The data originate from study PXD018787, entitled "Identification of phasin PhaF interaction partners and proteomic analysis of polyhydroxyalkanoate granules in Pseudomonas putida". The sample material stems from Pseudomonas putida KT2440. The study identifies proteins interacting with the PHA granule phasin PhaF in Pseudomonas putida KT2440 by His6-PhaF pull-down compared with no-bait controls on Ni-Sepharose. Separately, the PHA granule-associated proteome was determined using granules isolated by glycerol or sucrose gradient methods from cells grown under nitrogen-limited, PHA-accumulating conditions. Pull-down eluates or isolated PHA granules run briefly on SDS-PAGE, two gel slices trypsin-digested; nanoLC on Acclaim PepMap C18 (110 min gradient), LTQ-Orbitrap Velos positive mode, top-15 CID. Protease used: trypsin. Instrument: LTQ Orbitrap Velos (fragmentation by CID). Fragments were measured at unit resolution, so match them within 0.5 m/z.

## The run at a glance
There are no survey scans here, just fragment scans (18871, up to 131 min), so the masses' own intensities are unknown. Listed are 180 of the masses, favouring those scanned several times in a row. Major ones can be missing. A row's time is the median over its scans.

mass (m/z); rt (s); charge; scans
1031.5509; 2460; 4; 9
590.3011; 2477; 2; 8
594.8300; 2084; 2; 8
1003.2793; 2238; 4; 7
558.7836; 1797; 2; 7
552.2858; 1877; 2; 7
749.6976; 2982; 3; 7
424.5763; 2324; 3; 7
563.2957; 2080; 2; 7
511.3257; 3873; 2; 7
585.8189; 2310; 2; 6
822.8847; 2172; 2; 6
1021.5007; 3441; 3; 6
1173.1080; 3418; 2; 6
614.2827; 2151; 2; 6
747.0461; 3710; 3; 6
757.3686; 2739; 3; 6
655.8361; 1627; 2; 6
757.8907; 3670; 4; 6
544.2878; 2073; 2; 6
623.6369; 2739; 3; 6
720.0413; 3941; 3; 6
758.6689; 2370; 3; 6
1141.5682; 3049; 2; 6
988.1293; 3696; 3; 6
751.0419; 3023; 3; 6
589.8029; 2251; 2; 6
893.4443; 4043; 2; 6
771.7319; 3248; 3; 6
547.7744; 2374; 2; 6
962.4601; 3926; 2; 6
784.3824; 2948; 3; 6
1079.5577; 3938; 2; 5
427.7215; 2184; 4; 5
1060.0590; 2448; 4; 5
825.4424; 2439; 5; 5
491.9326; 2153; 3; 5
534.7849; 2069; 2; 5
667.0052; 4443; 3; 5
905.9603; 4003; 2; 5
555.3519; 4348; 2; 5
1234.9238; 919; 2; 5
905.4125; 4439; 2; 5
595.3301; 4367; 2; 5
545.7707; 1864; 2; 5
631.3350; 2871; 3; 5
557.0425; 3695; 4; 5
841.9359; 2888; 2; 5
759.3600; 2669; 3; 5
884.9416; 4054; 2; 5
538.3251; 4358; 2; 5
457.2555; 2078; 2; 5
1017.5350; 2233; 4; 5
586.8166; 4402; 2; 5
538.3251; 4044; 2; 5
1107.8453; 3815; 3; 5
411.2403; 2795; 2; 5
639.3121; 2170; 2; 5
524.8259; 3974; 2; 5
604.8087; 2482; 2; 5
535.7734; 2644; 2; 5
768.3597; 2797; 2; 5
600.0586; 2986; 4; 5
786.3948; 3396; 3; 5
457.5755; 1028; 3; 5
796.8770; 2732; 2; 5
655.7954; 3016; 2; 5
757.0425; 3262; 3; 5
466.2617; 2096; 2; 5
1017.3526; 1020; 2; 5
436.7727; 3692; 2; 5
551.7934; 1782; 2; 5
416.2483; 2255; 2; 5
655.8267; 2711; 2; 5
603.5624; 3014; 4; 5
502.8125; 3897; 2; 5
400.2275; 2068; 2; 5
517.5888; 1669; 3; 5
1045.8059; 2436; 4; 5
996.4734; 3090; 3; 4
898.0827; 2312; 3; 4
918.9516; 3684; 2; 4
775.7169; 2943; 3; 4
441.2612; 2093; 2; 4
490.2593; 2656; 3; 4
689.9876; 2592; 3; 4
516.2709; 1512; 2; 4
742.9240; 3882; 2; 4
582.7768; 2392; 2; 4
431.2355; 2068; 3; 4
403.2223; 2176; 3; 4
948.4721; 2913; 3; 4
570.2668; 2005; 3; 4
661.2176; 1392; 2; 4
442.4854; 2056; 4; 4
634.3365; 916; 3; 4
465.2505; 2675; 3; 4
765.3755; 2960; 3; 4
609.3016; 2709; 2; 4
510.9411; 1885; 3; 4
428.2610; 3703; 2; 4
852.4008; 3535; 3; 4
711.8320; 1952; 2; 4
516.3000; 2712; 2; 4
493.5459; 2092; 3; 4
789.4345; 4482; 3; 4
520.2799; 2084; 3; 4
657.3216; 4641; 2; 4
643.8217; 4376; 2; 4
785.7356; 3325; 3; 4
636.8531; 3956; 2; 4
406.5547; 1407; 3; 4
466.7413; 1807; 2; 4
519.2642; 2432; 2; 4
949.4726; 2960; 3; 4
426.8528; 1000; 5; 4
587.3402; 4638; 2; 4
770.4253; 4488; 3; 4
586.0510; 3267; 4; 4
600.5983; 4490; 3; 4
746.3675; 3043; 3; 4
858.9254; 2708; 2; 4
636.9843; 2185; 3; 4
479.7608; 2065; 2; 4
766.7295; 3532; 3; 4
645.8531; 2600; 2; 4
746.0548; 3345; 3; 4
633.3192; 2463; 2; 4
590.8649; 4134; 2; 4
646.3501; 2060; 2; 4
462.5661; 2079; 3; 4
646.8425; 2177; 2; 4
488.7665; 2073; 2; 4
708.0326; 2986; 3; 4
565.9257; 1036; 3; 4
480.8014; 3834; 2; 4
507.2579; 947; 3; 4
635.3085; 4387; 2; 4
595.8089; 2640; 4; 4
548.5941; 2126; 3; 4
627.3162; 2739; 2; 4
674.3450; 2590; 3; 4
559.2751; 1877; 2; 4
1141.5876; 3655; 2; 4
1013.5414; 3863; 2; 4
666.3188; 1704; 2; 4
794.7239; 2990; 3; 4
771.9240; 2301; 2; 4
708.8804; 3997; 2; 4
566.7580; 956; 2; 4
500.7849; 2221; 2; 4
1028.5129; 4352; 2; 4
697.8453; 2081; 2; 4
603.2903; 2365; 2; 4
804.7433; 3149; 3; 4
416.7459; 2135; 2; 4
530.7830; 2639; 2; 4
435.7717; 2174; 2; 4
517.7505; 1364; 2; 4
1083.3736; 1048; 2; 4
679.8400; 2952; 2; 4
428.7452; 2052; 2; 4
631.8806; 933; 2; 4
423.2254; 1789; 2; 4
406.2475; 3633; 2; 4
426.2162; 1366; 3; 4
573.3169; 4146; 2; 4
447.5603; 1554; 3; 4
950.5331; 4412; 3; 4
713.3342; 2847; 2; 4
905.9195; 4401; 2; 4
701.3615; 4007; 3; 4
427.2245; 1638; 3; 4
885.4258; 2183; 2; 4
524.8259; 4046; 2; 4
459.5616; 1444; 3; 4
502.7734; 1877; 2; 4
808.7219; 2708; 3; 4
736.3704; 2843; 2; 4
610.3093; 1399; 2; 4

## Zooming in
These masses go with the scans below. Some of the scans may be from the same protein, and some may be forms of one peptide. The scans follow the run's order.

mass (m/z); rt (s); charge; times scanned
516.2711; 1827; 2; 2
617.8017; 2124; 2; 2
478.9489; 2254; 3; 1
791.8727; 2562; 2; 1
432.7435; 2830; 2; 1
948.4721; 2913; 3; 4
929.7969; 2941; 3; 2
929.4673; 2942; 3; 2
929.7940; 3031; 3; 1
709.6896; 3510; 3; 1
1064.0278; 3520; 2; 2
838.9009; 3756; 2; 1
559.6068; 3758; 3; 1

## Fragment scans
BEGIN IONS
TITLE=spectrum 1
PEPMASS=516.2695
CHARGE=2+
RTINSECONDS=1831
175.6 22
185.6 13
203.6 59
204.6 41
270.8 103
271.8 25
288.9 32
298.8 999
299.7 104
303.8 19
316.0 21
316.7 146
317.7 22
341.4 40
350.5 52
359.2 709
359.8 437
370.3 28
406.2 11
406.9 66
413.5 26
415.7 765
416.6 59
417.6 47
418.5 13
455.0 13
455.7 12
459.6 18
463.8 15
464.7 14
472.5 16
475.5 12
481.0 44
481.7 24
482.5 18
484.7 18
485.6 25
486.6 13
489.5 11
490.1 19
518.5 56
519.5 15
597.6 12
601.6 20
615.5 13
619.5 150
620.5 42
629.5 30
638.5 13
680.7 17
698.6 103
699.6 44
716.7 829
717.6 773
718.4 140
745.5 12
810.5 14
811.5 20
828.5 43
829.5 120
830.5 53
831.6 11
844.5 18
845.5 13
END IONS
Putative IDs:
  DSLPTTNVGK | 0.98
From: Long-chain-fatty-acid--CoA ligase (fadD-I, Q88EB7)
Annotation: 518.5: y5; 619.5: y6; 716.7: y7; 359.2: y7²⁺; 829.5: y8; 415.7: y8²⁺; 413.5: b4; 828.5: b8; 698.6: y7-H2O; 519.5: y5 iso1; 620.5: y6 iso1; 830.5: y8 iso1

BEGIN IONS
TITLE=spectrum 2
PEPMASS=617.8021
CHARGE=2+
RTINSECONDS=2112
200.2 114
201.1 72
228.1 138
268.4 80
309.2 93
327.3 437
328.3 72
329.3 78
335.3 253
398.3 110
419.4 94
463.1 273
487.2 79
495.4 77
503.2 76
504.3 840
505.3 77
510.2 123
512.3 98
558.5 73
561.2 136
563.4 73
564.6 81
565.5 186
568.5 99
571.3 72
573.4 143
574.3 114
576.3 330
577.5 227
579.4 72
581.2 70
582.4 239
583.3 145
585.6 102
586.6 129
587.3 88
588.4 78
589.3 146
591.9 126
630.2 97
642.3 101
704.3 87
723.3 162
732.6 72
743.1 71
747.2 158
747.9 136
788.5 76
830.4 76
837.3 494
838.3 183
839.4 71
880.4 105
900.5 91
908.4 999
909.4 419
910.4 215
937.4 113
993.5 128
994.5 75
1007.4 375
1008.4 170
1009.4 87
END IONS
Putative IDs:
  NLVANM(ox)LQC(cam)R | 0.99
From: Long-chain-fatty-acid--CoA ligase (fadD-I, Q88EB7)
Annotation: 335.3: y2; 463.1: y3; 576.3: y4; 723.3: y5; 837.3: y6; 419.4: y6²⁺; 908.4: y7; 1007.4: y8; 504.3: y8²⁺; 228.1: b2; 327.3: b3; 398.3: b4; 512.3: b5; 900.5: b8; 309.2: b3-H2O; 642.3: b6-NH3; 200.2: a2; 838.3: y6 iso1; 909.4: y7 iso1; 1008.4: y8 iso1

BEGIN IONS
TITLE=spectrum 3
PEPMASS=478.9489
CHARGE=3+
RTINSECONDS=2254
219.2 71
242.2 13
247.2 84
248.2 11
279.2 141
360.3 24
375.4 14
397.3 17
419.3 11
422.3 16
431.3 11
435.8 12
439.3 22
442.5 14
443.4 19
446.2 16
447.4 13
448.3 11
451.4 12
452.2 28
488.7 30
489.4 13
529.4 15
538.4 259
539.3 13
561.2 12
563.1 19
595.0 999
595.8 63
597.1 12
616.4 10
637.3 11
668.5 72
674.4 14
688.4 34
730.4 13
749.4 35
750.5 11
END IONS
Putative IDs:
  VFIVVKPGM(ox)TVTK | 0.60
  VFIVVKP(ox)GMTVTK | 0.40
From: Long-chain-fatty-acid--CoA ligase (fadD-I, Q88EB7)
Annotation, taking the likeliest candidate: 749.4: y7; 439.3: y8²⁺; 488.7: y9²⁺; 538.4: y10²⁺; 247.2: b2; 360.3: b3; 219.2: a2; 750.5: y7 iso1

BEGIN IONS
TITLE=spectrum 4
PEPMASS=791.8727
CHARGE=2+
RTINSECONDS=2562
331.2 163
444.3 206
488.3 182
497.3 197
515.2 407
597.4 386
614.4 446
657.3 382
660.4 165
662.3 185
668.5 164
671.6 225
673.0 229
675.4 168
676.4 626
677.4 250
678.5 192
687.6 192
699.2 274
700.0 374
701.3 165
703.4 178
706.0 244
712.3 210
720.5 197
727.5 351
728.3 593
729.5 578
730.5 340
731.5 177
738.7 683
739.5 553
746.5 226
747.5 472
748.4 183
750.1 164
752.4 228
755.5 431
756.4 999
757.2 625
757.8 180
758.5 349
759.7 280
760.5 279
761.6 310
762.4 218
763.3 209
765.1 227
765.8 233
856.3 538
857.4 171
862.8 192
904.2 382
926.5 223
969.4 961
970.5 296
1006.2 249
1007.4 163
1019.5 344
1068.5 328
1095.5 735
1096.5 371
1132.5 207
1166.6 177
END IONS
Putative IDs:
  (cam)-TGDIAVIQADGYM(ox)R | 0.55
  TGD(cam)IAVIQADGYM(ox)R | 0.20
From: Long-chain-fatty-acid--CoA ligase (fadD-I, Q88EB7), if the peptide is right
Annotation, taking the likeliest candidate: 657.3: y5; 728.3: y6; 856.3: y7; 969.4: y8; 1068.5: y9; 331.2: b3; 444.3: b4; 515.2: b5; 614.4: b6; 727.5: b7; 926.5: b9; 857.4: y7 iso1; 970.5: y8 iso1

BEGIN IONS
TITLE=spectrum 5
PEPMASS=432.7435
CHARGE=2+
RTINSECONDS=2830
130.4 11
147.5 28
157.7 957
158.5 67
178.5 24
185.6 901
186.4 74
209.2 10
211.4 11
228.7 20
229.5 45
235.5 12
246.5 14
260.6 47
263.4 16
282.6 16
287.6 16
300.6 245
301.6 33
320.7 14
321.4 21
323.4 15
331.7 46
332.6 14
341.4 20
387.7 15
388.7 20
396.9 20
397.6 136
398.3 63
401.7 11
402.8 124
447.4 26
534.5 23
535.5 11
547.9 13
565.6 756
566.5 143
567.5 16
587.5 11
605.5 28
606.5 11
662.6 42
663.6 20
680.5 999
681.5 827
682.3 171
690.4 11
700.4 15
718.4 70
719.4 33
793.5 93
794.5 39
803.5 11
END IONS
Putative IDs:
  ALDFSALK | 0.99
From: Long-chain-fatty-acid--CoA ligase (fadD-I, Q88EB7)
Annotation: 147.5: y1; 260.6: y2; 331.7: y3; 565.6: y5; 680.5: y6; 793.5: y7; 397.6: y7²⁺; 185.6: b2; 300.6: b3; 447.4: b4; 534.5: b5; 605.5: b6; 662.6: y6-H2O; 535.5: b5 iso1; 566.5: y5 iso1; 606.5: b6 iso1; 794.5: y7 iso1

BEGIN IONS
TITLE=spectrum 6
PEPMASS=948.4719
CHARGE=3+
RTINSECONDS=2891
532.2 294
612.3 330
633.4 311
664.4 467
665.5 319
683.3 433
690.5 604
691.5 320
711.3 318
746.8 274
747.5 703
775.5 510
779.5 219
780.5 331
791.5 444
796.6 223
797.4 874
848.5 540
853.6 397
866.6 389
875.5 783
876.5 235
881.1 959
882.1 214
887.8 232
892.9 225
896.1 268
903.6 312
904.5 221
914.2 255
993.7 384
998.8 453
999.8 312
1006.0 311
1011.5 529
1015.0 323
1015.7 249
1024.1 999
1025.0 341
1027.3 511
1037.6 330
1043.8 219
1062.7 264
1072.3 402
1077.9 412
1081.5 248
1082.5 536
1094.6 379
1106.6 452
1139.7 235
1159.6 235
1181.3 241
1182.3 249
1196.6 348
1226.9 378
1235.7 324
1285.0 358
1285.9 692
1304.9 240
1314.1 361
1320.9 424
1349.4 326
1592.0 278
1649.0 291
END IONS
Putative IDs: unidentified

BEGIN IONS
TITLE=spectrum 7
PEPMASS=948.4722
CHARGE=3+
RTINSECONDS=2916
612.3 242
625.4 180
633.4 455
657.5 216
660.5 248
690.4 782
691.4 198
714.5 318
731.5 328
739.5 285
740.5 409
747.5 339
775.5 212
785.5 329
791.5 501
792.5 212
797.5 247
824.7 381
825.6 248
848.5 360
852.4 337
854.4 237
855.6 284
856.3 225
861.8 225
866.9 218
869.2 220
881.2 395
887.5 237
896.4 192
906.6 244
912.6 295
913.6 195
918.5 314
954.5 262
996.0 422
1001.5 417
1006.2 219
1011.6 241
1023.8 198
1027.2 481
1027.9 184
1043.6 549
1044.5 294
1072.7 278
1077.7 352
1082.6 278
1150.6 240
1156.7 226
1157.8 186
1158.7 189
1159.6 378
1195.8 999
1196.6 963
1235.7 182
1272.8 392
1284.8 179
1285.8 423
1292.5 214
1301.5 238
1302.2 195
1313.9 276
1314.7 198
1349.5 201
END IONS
Putative IDs:
  (cam)-GQPVTEANPQANDVAVLQYTGGTTGVAK | 0.30
From: Long-chain-fatty-acid--CoA ligase (fadD-I, Q88EB7), if the peptide is right
Annotation: 633.4: y7; 690.4: y8; 791.5: y9; 954.5: y10; 1082.6: y11; 1195.8: y12; 1301.5: y26²⁺; 740.5: b7; 854.4: b8; 1150.6: b11; 775.5: b15²⁺; 1027.2: b19²⁺; 1077.7: b20²⁺; 1235.7: b24²⁺; 1313.9: b26²⁺; 1349.5: b27²⁺; 691.4: y8 iso1; 792.5: y9 iso1

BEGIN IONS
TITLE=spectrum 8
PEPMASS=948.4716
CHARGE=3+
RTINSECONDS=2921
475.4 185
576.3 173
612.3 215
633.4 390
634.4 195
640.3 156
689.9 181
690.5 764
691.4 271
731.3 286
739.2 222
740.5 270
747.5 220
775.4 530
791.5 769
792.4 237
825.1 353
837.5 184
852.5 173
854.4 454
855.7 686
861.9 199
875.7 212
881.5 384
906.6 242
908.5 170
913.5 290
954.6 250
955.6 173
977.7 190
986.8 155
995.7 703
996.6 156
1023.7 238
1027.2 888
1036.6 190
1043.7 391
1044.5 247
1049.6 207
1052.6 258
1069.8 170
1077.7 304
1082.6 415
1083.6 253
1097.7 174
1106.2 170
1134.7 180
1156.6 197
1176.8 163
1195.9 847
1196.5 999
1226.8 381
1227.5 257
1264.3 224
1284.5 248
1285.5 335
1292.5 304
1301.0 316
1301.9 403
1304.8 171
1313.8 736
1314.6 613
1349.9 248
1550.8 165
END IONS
Putative IDs:
  (cam)-GQPVTEANPQANDVAVLQYTGGTTGVAK | 0.20
  GQPVTE(cam)ANPQANDVAVLQYTGGTTGVAK | 0.10
From: Long-chain-fatty-acid--CoA ligase (fadD-I, Q88EB7), if the peptide is right
Annotation, taking the likeliest candidate: 475.4: y5; 576.3: y6; 633.4: y7; 690.5: y8; 791.5: y9; 954.6: y10; 1082.6: y11; 1195.9: y12; 995.7: y20²⁺; 1052.6: y21²⁺; 1301.0: y26²⁺; 854.4: b8; 775.4: b15²⁺; 825.1: b16²⁺; 881.5: b17²⁺; 1027.2: b19²⁺; 1077.7: b20²⁺; 1106.2: b21²⁺; 1134.7: b22²⁺; 1264.3: b25²⁺; 1313.8: b26²⁺; 1226.8: b24-H2O²⁺; 1304.8: b26-H2O²⁺; 634.4: y7 iso1; 691.4: y8 iso1; 792.4: y9 iso1; 955.6: y10 iso1; 1083.6: y11 iso1

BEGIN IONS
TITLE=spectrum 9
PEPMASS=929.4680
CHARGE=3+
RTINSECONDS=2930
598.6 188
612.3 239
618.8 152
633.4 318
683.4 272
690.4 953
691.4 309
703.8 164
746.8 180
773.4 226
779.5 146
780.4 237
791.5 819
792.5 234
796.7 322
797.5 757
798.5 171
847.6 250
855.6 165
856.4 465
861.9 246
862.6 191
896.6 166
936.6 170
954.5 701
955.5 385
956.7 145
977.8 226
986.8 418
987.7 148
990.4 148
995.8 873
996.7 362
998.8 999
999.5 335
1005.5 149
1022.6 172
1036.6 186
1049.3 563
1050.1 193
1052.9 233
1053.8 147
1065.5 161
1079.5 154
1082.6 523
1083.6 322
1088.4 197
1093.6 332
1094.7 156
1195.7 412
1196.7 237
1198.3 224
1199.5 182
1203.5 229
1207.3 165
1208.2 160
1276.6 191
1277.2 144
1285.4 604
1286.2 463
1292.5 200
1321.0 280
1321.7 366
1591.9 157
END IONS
Putative IDs:
  GQPVTEANPQANDVAVLQYTGGTTGVAK | 0.90
From: Long-chain-fatty-acid--CoA ligase (fadD-I, Q88EB7)
Annotation: 633.4: y7; 690.4: y8; 791.5: y9; 954.5: y10; 1082.6: y11; 1195.7: y12; 598.6: y12²⁺; 847.6: y17²⁺; 995.8: y20²⁺; 1052.9: y21²⁺; 1088.4: y22²⁺; 1203.5: y24²⁺; 612.3: b6; 797.5: b8; 1022.6: b10; 1093.6: b11; 746.8: b15²⁺; 1591.9: b16; 796.7: b16²⁺; 998.8: b19²⁺; 1049.3: b20²⁺; 1207.3: b24²⁺; 1285.4: b26²⁺; 1321.0: b27²⁺; 773.4: y9-H2O; 936.6: y10-H2O; 779.5: b8-H2O; 780.4: b8-NH3; 1005.5: b10-NH3; 1198.3: b24-H2O²⁺; 683.4: b7 or y14²⁺; 1065.5: y11-NH3 or a11; 691.4: y8 iso1; 792.5: y9 iso1; 798.5: b8 iso1; 955.5: y10 iso1; 1083.6: y11 iso1; 1094.7: b11 iso1; 1196.7: y12 iso1

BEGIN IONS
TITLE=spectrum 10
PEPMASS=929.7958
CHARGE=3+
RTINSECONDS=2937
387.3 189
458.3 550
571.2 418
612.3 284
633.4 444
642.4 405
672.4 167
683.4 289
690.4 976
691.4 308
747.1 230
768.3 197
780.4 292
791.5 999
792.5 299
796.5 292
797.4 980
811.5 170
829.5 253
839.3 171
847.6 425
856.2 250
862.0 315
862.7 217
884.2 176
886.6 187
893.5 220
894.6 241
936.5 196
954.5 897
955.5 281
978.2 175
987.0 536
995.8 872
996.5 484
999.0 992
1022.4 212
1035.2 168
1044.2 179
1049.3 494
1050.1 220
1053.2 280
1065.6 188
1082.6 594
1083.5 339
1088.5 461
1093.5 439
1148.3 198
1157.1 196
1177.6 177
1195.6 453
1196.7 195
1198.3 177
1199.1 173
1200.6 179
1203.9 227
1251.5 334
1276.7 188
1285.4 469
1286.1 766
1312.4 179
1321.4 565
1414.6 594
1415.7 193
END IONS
Compared with scan 9, this peptide measures about 0.98 Da heavier. Recurring here: that scan's y9, y10, y11, y12, y20²⁺, y21²⁺, y22²⁺ and y24²⁺.
Putative IDs:
  GQPVTEANPQAN(deam)DVAVLQYTGGTTGVAK | 0.75
From: Long-chain-fatty-acid--CoA ligase (fadD-I, Q88EB7), if the peptide is right
Annotation: 633.4: y7; 690.4: y8; 791.5: y9; 954.5: y10; 1082.6: y11; 1195.6: y12; 995.8: y20²⁺; 1053.2: y21²⁺; 1088.5: y22²⁺; 1203.9: y24²⁺; 612.3: b6; 797.4: b8; 894.6: b9; 1093.5: b11; 999.0: b19²⁺; 1049.3: b20²⁺; 1157.1: b23²⁺; 1285.4: b26²⁺; 1321.4: b27²⁺; 672.4: y8-H2O; 936.5: y10-H2O; 1177.6: y12-H2O; 1044.2: y21-H2O²⁺; 780.4: b8-NH3; 683.4: b7 or y14²⁺; 1065.6: y11-NH3 or a11; 1276.7: y13-H2O or b26-H2O²⁺; 691.4: y8 iso1; 792.5: y9 iso1; 955.5: y10 iso1; 1083.5: y11 iso1; 1196.7: y12 iso1

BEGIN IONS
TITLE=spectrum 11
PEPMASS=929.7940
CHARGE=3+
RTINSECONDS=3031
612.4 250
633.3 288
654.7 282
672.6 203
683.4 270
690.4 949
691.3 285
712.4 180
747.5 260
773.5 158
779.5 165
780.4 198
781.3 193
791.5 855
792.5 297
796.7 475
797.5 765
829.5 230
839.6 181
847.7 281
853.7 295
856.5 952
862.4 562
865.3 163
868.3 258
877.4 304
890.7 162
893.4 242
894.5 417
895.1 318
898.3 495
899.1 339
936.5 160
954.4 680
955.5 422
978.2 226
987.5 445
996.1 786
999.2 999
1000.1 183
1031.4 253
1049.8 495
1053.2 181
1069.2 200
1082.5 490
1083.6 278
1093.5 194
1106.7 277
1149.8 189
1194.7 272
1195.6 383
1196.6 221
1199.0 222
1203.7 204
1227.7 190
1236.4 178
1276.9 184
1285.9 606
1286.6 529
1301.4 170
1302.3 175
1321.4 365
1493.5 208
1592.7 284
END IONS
Relative to scan 9, this peptide measures about 0.98 Da heavier. Shared peaks include scan 9's y8, y9, y10, y11, y12, y20²⁺, y21²⁺ and y24²⁺.
Putative IDs:
  GQPVTEANPQAN(deam)DVAVLQYTGGTTGVAK | 0.85
  GQPVTEANPQ(deam)ANDVAVLQYTGGTTGVAK | 0.05
From: Long-chain-fatty-acid--CoA ligase (fadD-I, Q88EB7)
Annotation, taking the likeliest candidate: 633.3: y7; 690.4: y8; 791.5: y9; 954.4: y10; 1082.5: y11; 1195.6: y12; 996.1: y20²⁺; 1053.2: y21²⁺; 1203.7: y24²⁺; 612.4: b6; 894.5: b9; 1093.5: b11; 747.5: b15²⁺; 1592.7: b16; 796.7: b16²⁺; 853.7: b17²⁺; 999.2: b19²⁺; 1049.8: b20²⁺; 1106.7: b22²⁺; 1236.4: b25²⁺; 1285.9: b26²⁺; 1321.4: b27²⁺; 936.5: y10-H2O; 1194.7: y24-H2O²⁺; 780.4: b8-NH3; 1069.2: b21-H2O²⁺; 683.4: b7 or y14²⁺; 691.3: y8 iso1; 792.5: y9 iso1; 955.5: y10 iso1; 1083.6: y11 iso1; 1196.6: y12 iso1

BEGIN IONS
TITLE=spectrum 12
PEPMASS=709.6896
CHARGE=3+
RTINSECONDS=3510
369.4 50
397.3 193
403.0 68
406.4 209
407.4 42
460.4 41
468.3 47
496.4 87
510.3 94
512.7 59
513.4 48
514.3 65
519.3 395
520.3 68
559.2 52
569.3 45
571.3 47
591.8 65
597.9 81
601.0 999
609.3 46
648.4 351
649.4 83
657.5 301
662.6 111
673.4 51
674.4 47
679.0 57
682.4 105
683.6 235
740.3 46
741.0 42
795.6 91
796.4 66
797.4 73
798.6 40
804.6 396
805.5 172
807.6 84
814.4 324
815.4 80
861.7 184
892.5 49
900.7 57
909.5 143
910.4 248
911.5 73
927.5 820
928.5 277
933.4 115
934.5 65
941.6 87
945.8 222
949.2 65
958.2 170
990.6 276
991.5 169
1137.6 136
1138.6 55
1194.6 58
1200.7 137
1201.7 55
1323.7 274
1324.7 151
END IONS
Putative IDs:
  VIDDAGNELPLGEVGELC(cam)VK | 0.99
From: Long-chain-fatty-acid--CoA ligase (fadD-I, Q88EB7)
Annotation: 406.4: y3; 519.3: y4; 648.4: y5; 804.6: y7; 933.4: y8; 990.6: y9; 1200.7: y11; 601.0: y11²⁺; 657.5: y12²⁺; 807.6: y15²⁺; 900.7: y17²⁺; 958.2: y18²⁺; 514.3: b5; 571.3: b6; 814.4: b8; 927.5: b9; 512.7: b10²⁺; 1137.6: b11; 569.3: b11²⁺; 1194.6: b12; 597.9: b12²⁺; 1323.7: b13; 662.6: b13²⁺; 861.7: b17²⁺; 941.6: b18²⁺; 797.4: b8-NH3; 909.5: b9-H2O; 910.4: b9-NH3; 407.4: y3 iso1; 520.3: y4 iso1; 649.4: y5 iso1; 805.5: y7 iso1; 815.4: b8 iso1; 911.5: b9-NH3 iso1; 928.5: b9 iso1; 934.5: y8 iso1; 991.5: y9 iso1; 1138.6: b11 iso1; 1201.7: y11 iso1; 1324.7: b13 iso1

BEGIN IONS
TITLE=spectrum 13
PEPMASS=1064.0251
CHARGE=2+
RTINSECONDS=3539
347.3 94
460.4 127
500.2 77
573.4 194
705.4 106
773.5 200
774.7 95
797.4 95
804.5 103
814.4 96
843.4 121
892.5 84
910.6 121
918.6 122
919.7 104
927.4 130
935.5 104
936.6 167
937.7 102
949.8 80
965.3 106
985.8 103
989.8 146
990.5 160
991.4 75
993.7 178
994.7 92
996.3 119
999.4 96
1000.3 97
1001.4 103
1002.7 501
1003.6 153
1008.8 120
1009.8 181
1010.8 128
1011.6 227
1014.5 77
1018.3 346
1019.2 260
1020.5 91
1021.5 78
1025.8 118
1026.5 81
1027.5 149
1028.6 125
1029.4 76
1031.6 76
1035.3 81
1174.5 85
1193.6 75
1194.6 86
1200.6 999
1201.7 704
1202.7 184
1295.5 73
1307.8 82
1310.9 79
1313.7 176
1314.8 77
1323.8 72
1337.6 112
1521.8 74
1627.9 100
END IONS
The same neutral mass as scan 12, in a different charge state and at about the same time. The peaks in common include scan 12's b8, b9, b12, b13, y7, y9 and y11.
Putative IDs:
  VIDDAGNELPLGEVGELC(cam)VK | 0.90
From: Long-chain-fatty-acid--CoA ligase (fadD-I, Q88EB7)
Annotation: 705.4: y6; 804.5: y7; 990.5: y9; 1200.6: y11; 1313.7: y12; 1014.5: y19²⁺; 814.4: b8; 927.4: b9; 1194.6: b12; 1323.8: b13; 797.4: b8-NH3; 910.6: b9-NH3; 991.4: y9 iso1; 1201.7: y11 iso1; 1314.8: y12 iso1

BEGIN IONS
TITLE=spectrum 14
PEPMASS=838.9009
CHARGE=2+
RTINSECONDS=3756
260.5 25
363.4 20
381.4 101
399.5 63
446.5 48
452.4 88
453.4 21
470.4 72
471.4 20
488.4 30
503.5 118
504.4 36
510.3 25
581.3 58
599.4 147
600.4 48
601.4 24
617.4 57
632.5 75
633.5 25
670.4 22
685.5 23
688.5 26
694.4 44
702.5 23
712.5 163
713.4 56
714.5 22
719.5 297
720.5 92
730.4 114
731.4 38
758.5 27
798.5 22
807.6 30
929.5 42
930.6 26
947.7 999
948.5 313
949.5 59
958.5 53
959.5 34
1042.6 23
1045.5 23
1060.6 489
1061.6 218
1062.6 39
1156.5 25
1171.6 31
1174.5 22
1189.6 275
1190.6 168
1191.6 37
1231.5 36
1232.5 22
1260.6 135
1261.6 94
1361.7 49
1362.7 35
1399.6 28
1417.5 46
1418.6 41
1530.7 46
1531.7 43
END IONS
Putative IDs:
  EDATAEILDSEGWLK | 0.99
From: Long-chain-fatty-acid--CoA ligase (fadD-I, Q88EB7)
Annotation: 260.5: y2; 446.5: y3; 503.5: y4; 632.5: y5; 719.5: y6; 947.7: y8; 1060.6: y9; 1189.6: y10; 1260.6: y11; 1361.7: y12; 488.4: b5; 617.4: b6; 730.4: b7; 958.5: b9; 1045.5: b10; 1174.5: b11; 1231.5: b12; 1417.5: b13; 929.5: y8-H2O; 1042.6: y9-H2O; 1171.6: y10-H2O; 470.4: b5-H2O; 599.4: b6-H2O; 712.5: b7-H2O; 1156.5: b11-H2O; 1399.6: b13-H2O; 471.4: b5-H2O iso1; 504.4: y4 iso1; 600.4: b6-H2O iso1; 633.5: y5 iso1; 713.4: b7-H2O iso1; 720.5: y6 iso1; 731.4: b7 iso1; 948.5: y8 iso1; 959.5: b9 iso1; 1061.6: y9 iso1; 1190.6: y10 iso1; 1232.5: b12 iso1; 1261.6: y11 iso1; 1362.7: y12 iso1; 1418.6: b13 iso1

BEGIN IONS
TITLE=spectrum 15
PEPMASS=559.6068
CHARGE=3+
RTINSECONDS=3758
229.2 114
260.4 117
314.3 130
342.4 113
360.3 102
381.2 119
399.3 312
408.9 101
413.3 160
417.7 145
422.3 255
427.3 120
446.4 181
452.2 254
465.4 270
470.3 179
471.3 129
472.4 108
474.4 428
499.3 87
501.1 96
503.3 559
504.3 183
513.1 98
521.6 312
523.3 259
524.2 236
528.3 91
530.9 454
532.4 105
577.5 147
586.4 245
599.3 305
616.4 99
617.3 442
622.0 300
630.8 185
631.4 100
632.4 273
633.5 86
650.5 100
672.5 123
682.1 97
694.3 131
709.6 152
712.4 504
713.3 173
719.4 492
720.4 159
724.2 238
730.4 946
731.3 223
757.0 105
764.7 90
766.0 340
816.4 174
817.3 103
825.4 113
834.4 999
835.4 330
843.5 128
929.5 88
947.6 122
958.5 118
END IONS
The same neutral mass as scan 14, at another charge and at about the same time. The peaks in common include that scan's b6, b7, b9, y3, y4, y5, y6 and y8.
Putative IDs:
  EDATAEILDSEGWLK | 0.90
From: Long-chain-fatty-acid--CoA ligase (fadD-I, Q88EB7)
Annotation: 446.4: y3; 503.3: y4; 632.4: y5; 719.4: y6; 360.3: y6²⁺; 834.4: y7; 417.7: y7²⁺; 947.6: y8; 474.4: y8²⁺; 530.9: y9²⁺; 630.8: y11²⁺; 617.3: b6; 730.4: b7; 843.5: b8; 422.3: b8²⁺; 958.5: b9; 523.3: b10²⁺; 616.4: b12²⁺; 709.6: b13²⁺; 766.0: b14²⁺; 599.3: b6-H2O; 712.4: b7-H2O; 757.0: b14-H2O²⁺; 504.3: y4 iso1; 633.5: y5 iso1; 713.3: b7-H2O iso1; 720.4: y6 iso1; 731.3: b7 iso1; 835.4: y7 iso1

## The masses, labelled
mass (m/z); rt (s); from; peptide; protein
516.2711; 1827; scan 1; DSLPTTNVGK; fadD-I
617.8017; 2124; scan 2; NLVANM(ox)LQC(cam)R; fadD-I
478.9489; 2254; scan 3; VFIVVKPGM(ox)TVTK (site uncertain); fadD-I
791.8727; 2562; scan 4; (cam)-TGDIAVIQADGYM(ox)R (uncertain); fadD-I, if the peptide is right
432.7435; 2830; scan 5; ALDFSALK; fadD-I
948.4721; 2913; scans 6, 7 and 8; (cam)-GQPVTEANPQANDVAVLQYTGGTTGVAK (only a guess); fadD-I, if the peptide is right
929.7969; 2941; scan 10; GQPVTEANPQAN(deam)DVAVLQYTGGTTGVAK (uncertain); fadD-I, if the peptide is right
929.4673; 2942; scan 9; GQPVTEANPQANDVAVLQYTGGTTGVAK; fadD-I
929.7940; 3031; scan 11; GQPVTEANPQAN(deam)DVAVLQYTGGTTGVAK (site uncertain); fadD-I
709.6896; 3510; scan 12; VIDDAGNELPLGEVGELC(cam)VK; fadD-I
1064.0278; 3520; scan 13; VIDDAGNELPLGEVGELC(cam)VK; fadD-I
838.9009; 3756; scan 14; EDATAEILDSEGWLK; fadD-I
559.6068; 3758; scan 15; EDATAEILDSEGWLK; fadD-I

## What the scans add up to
- Scans 1, 2, 3, 5, 9, 11, 12, 13, 14 and 15: 7 peptides of Long-chain-fatty-acid--CoA ligase (fadD-I, Q88EB7). These scans cover residues 196-223, 231-240, 322-329, 391-410, 422-436, 500-512 and 536-545 of its 565 residues. Scans 4, 7, 8 and 10 may belong here too.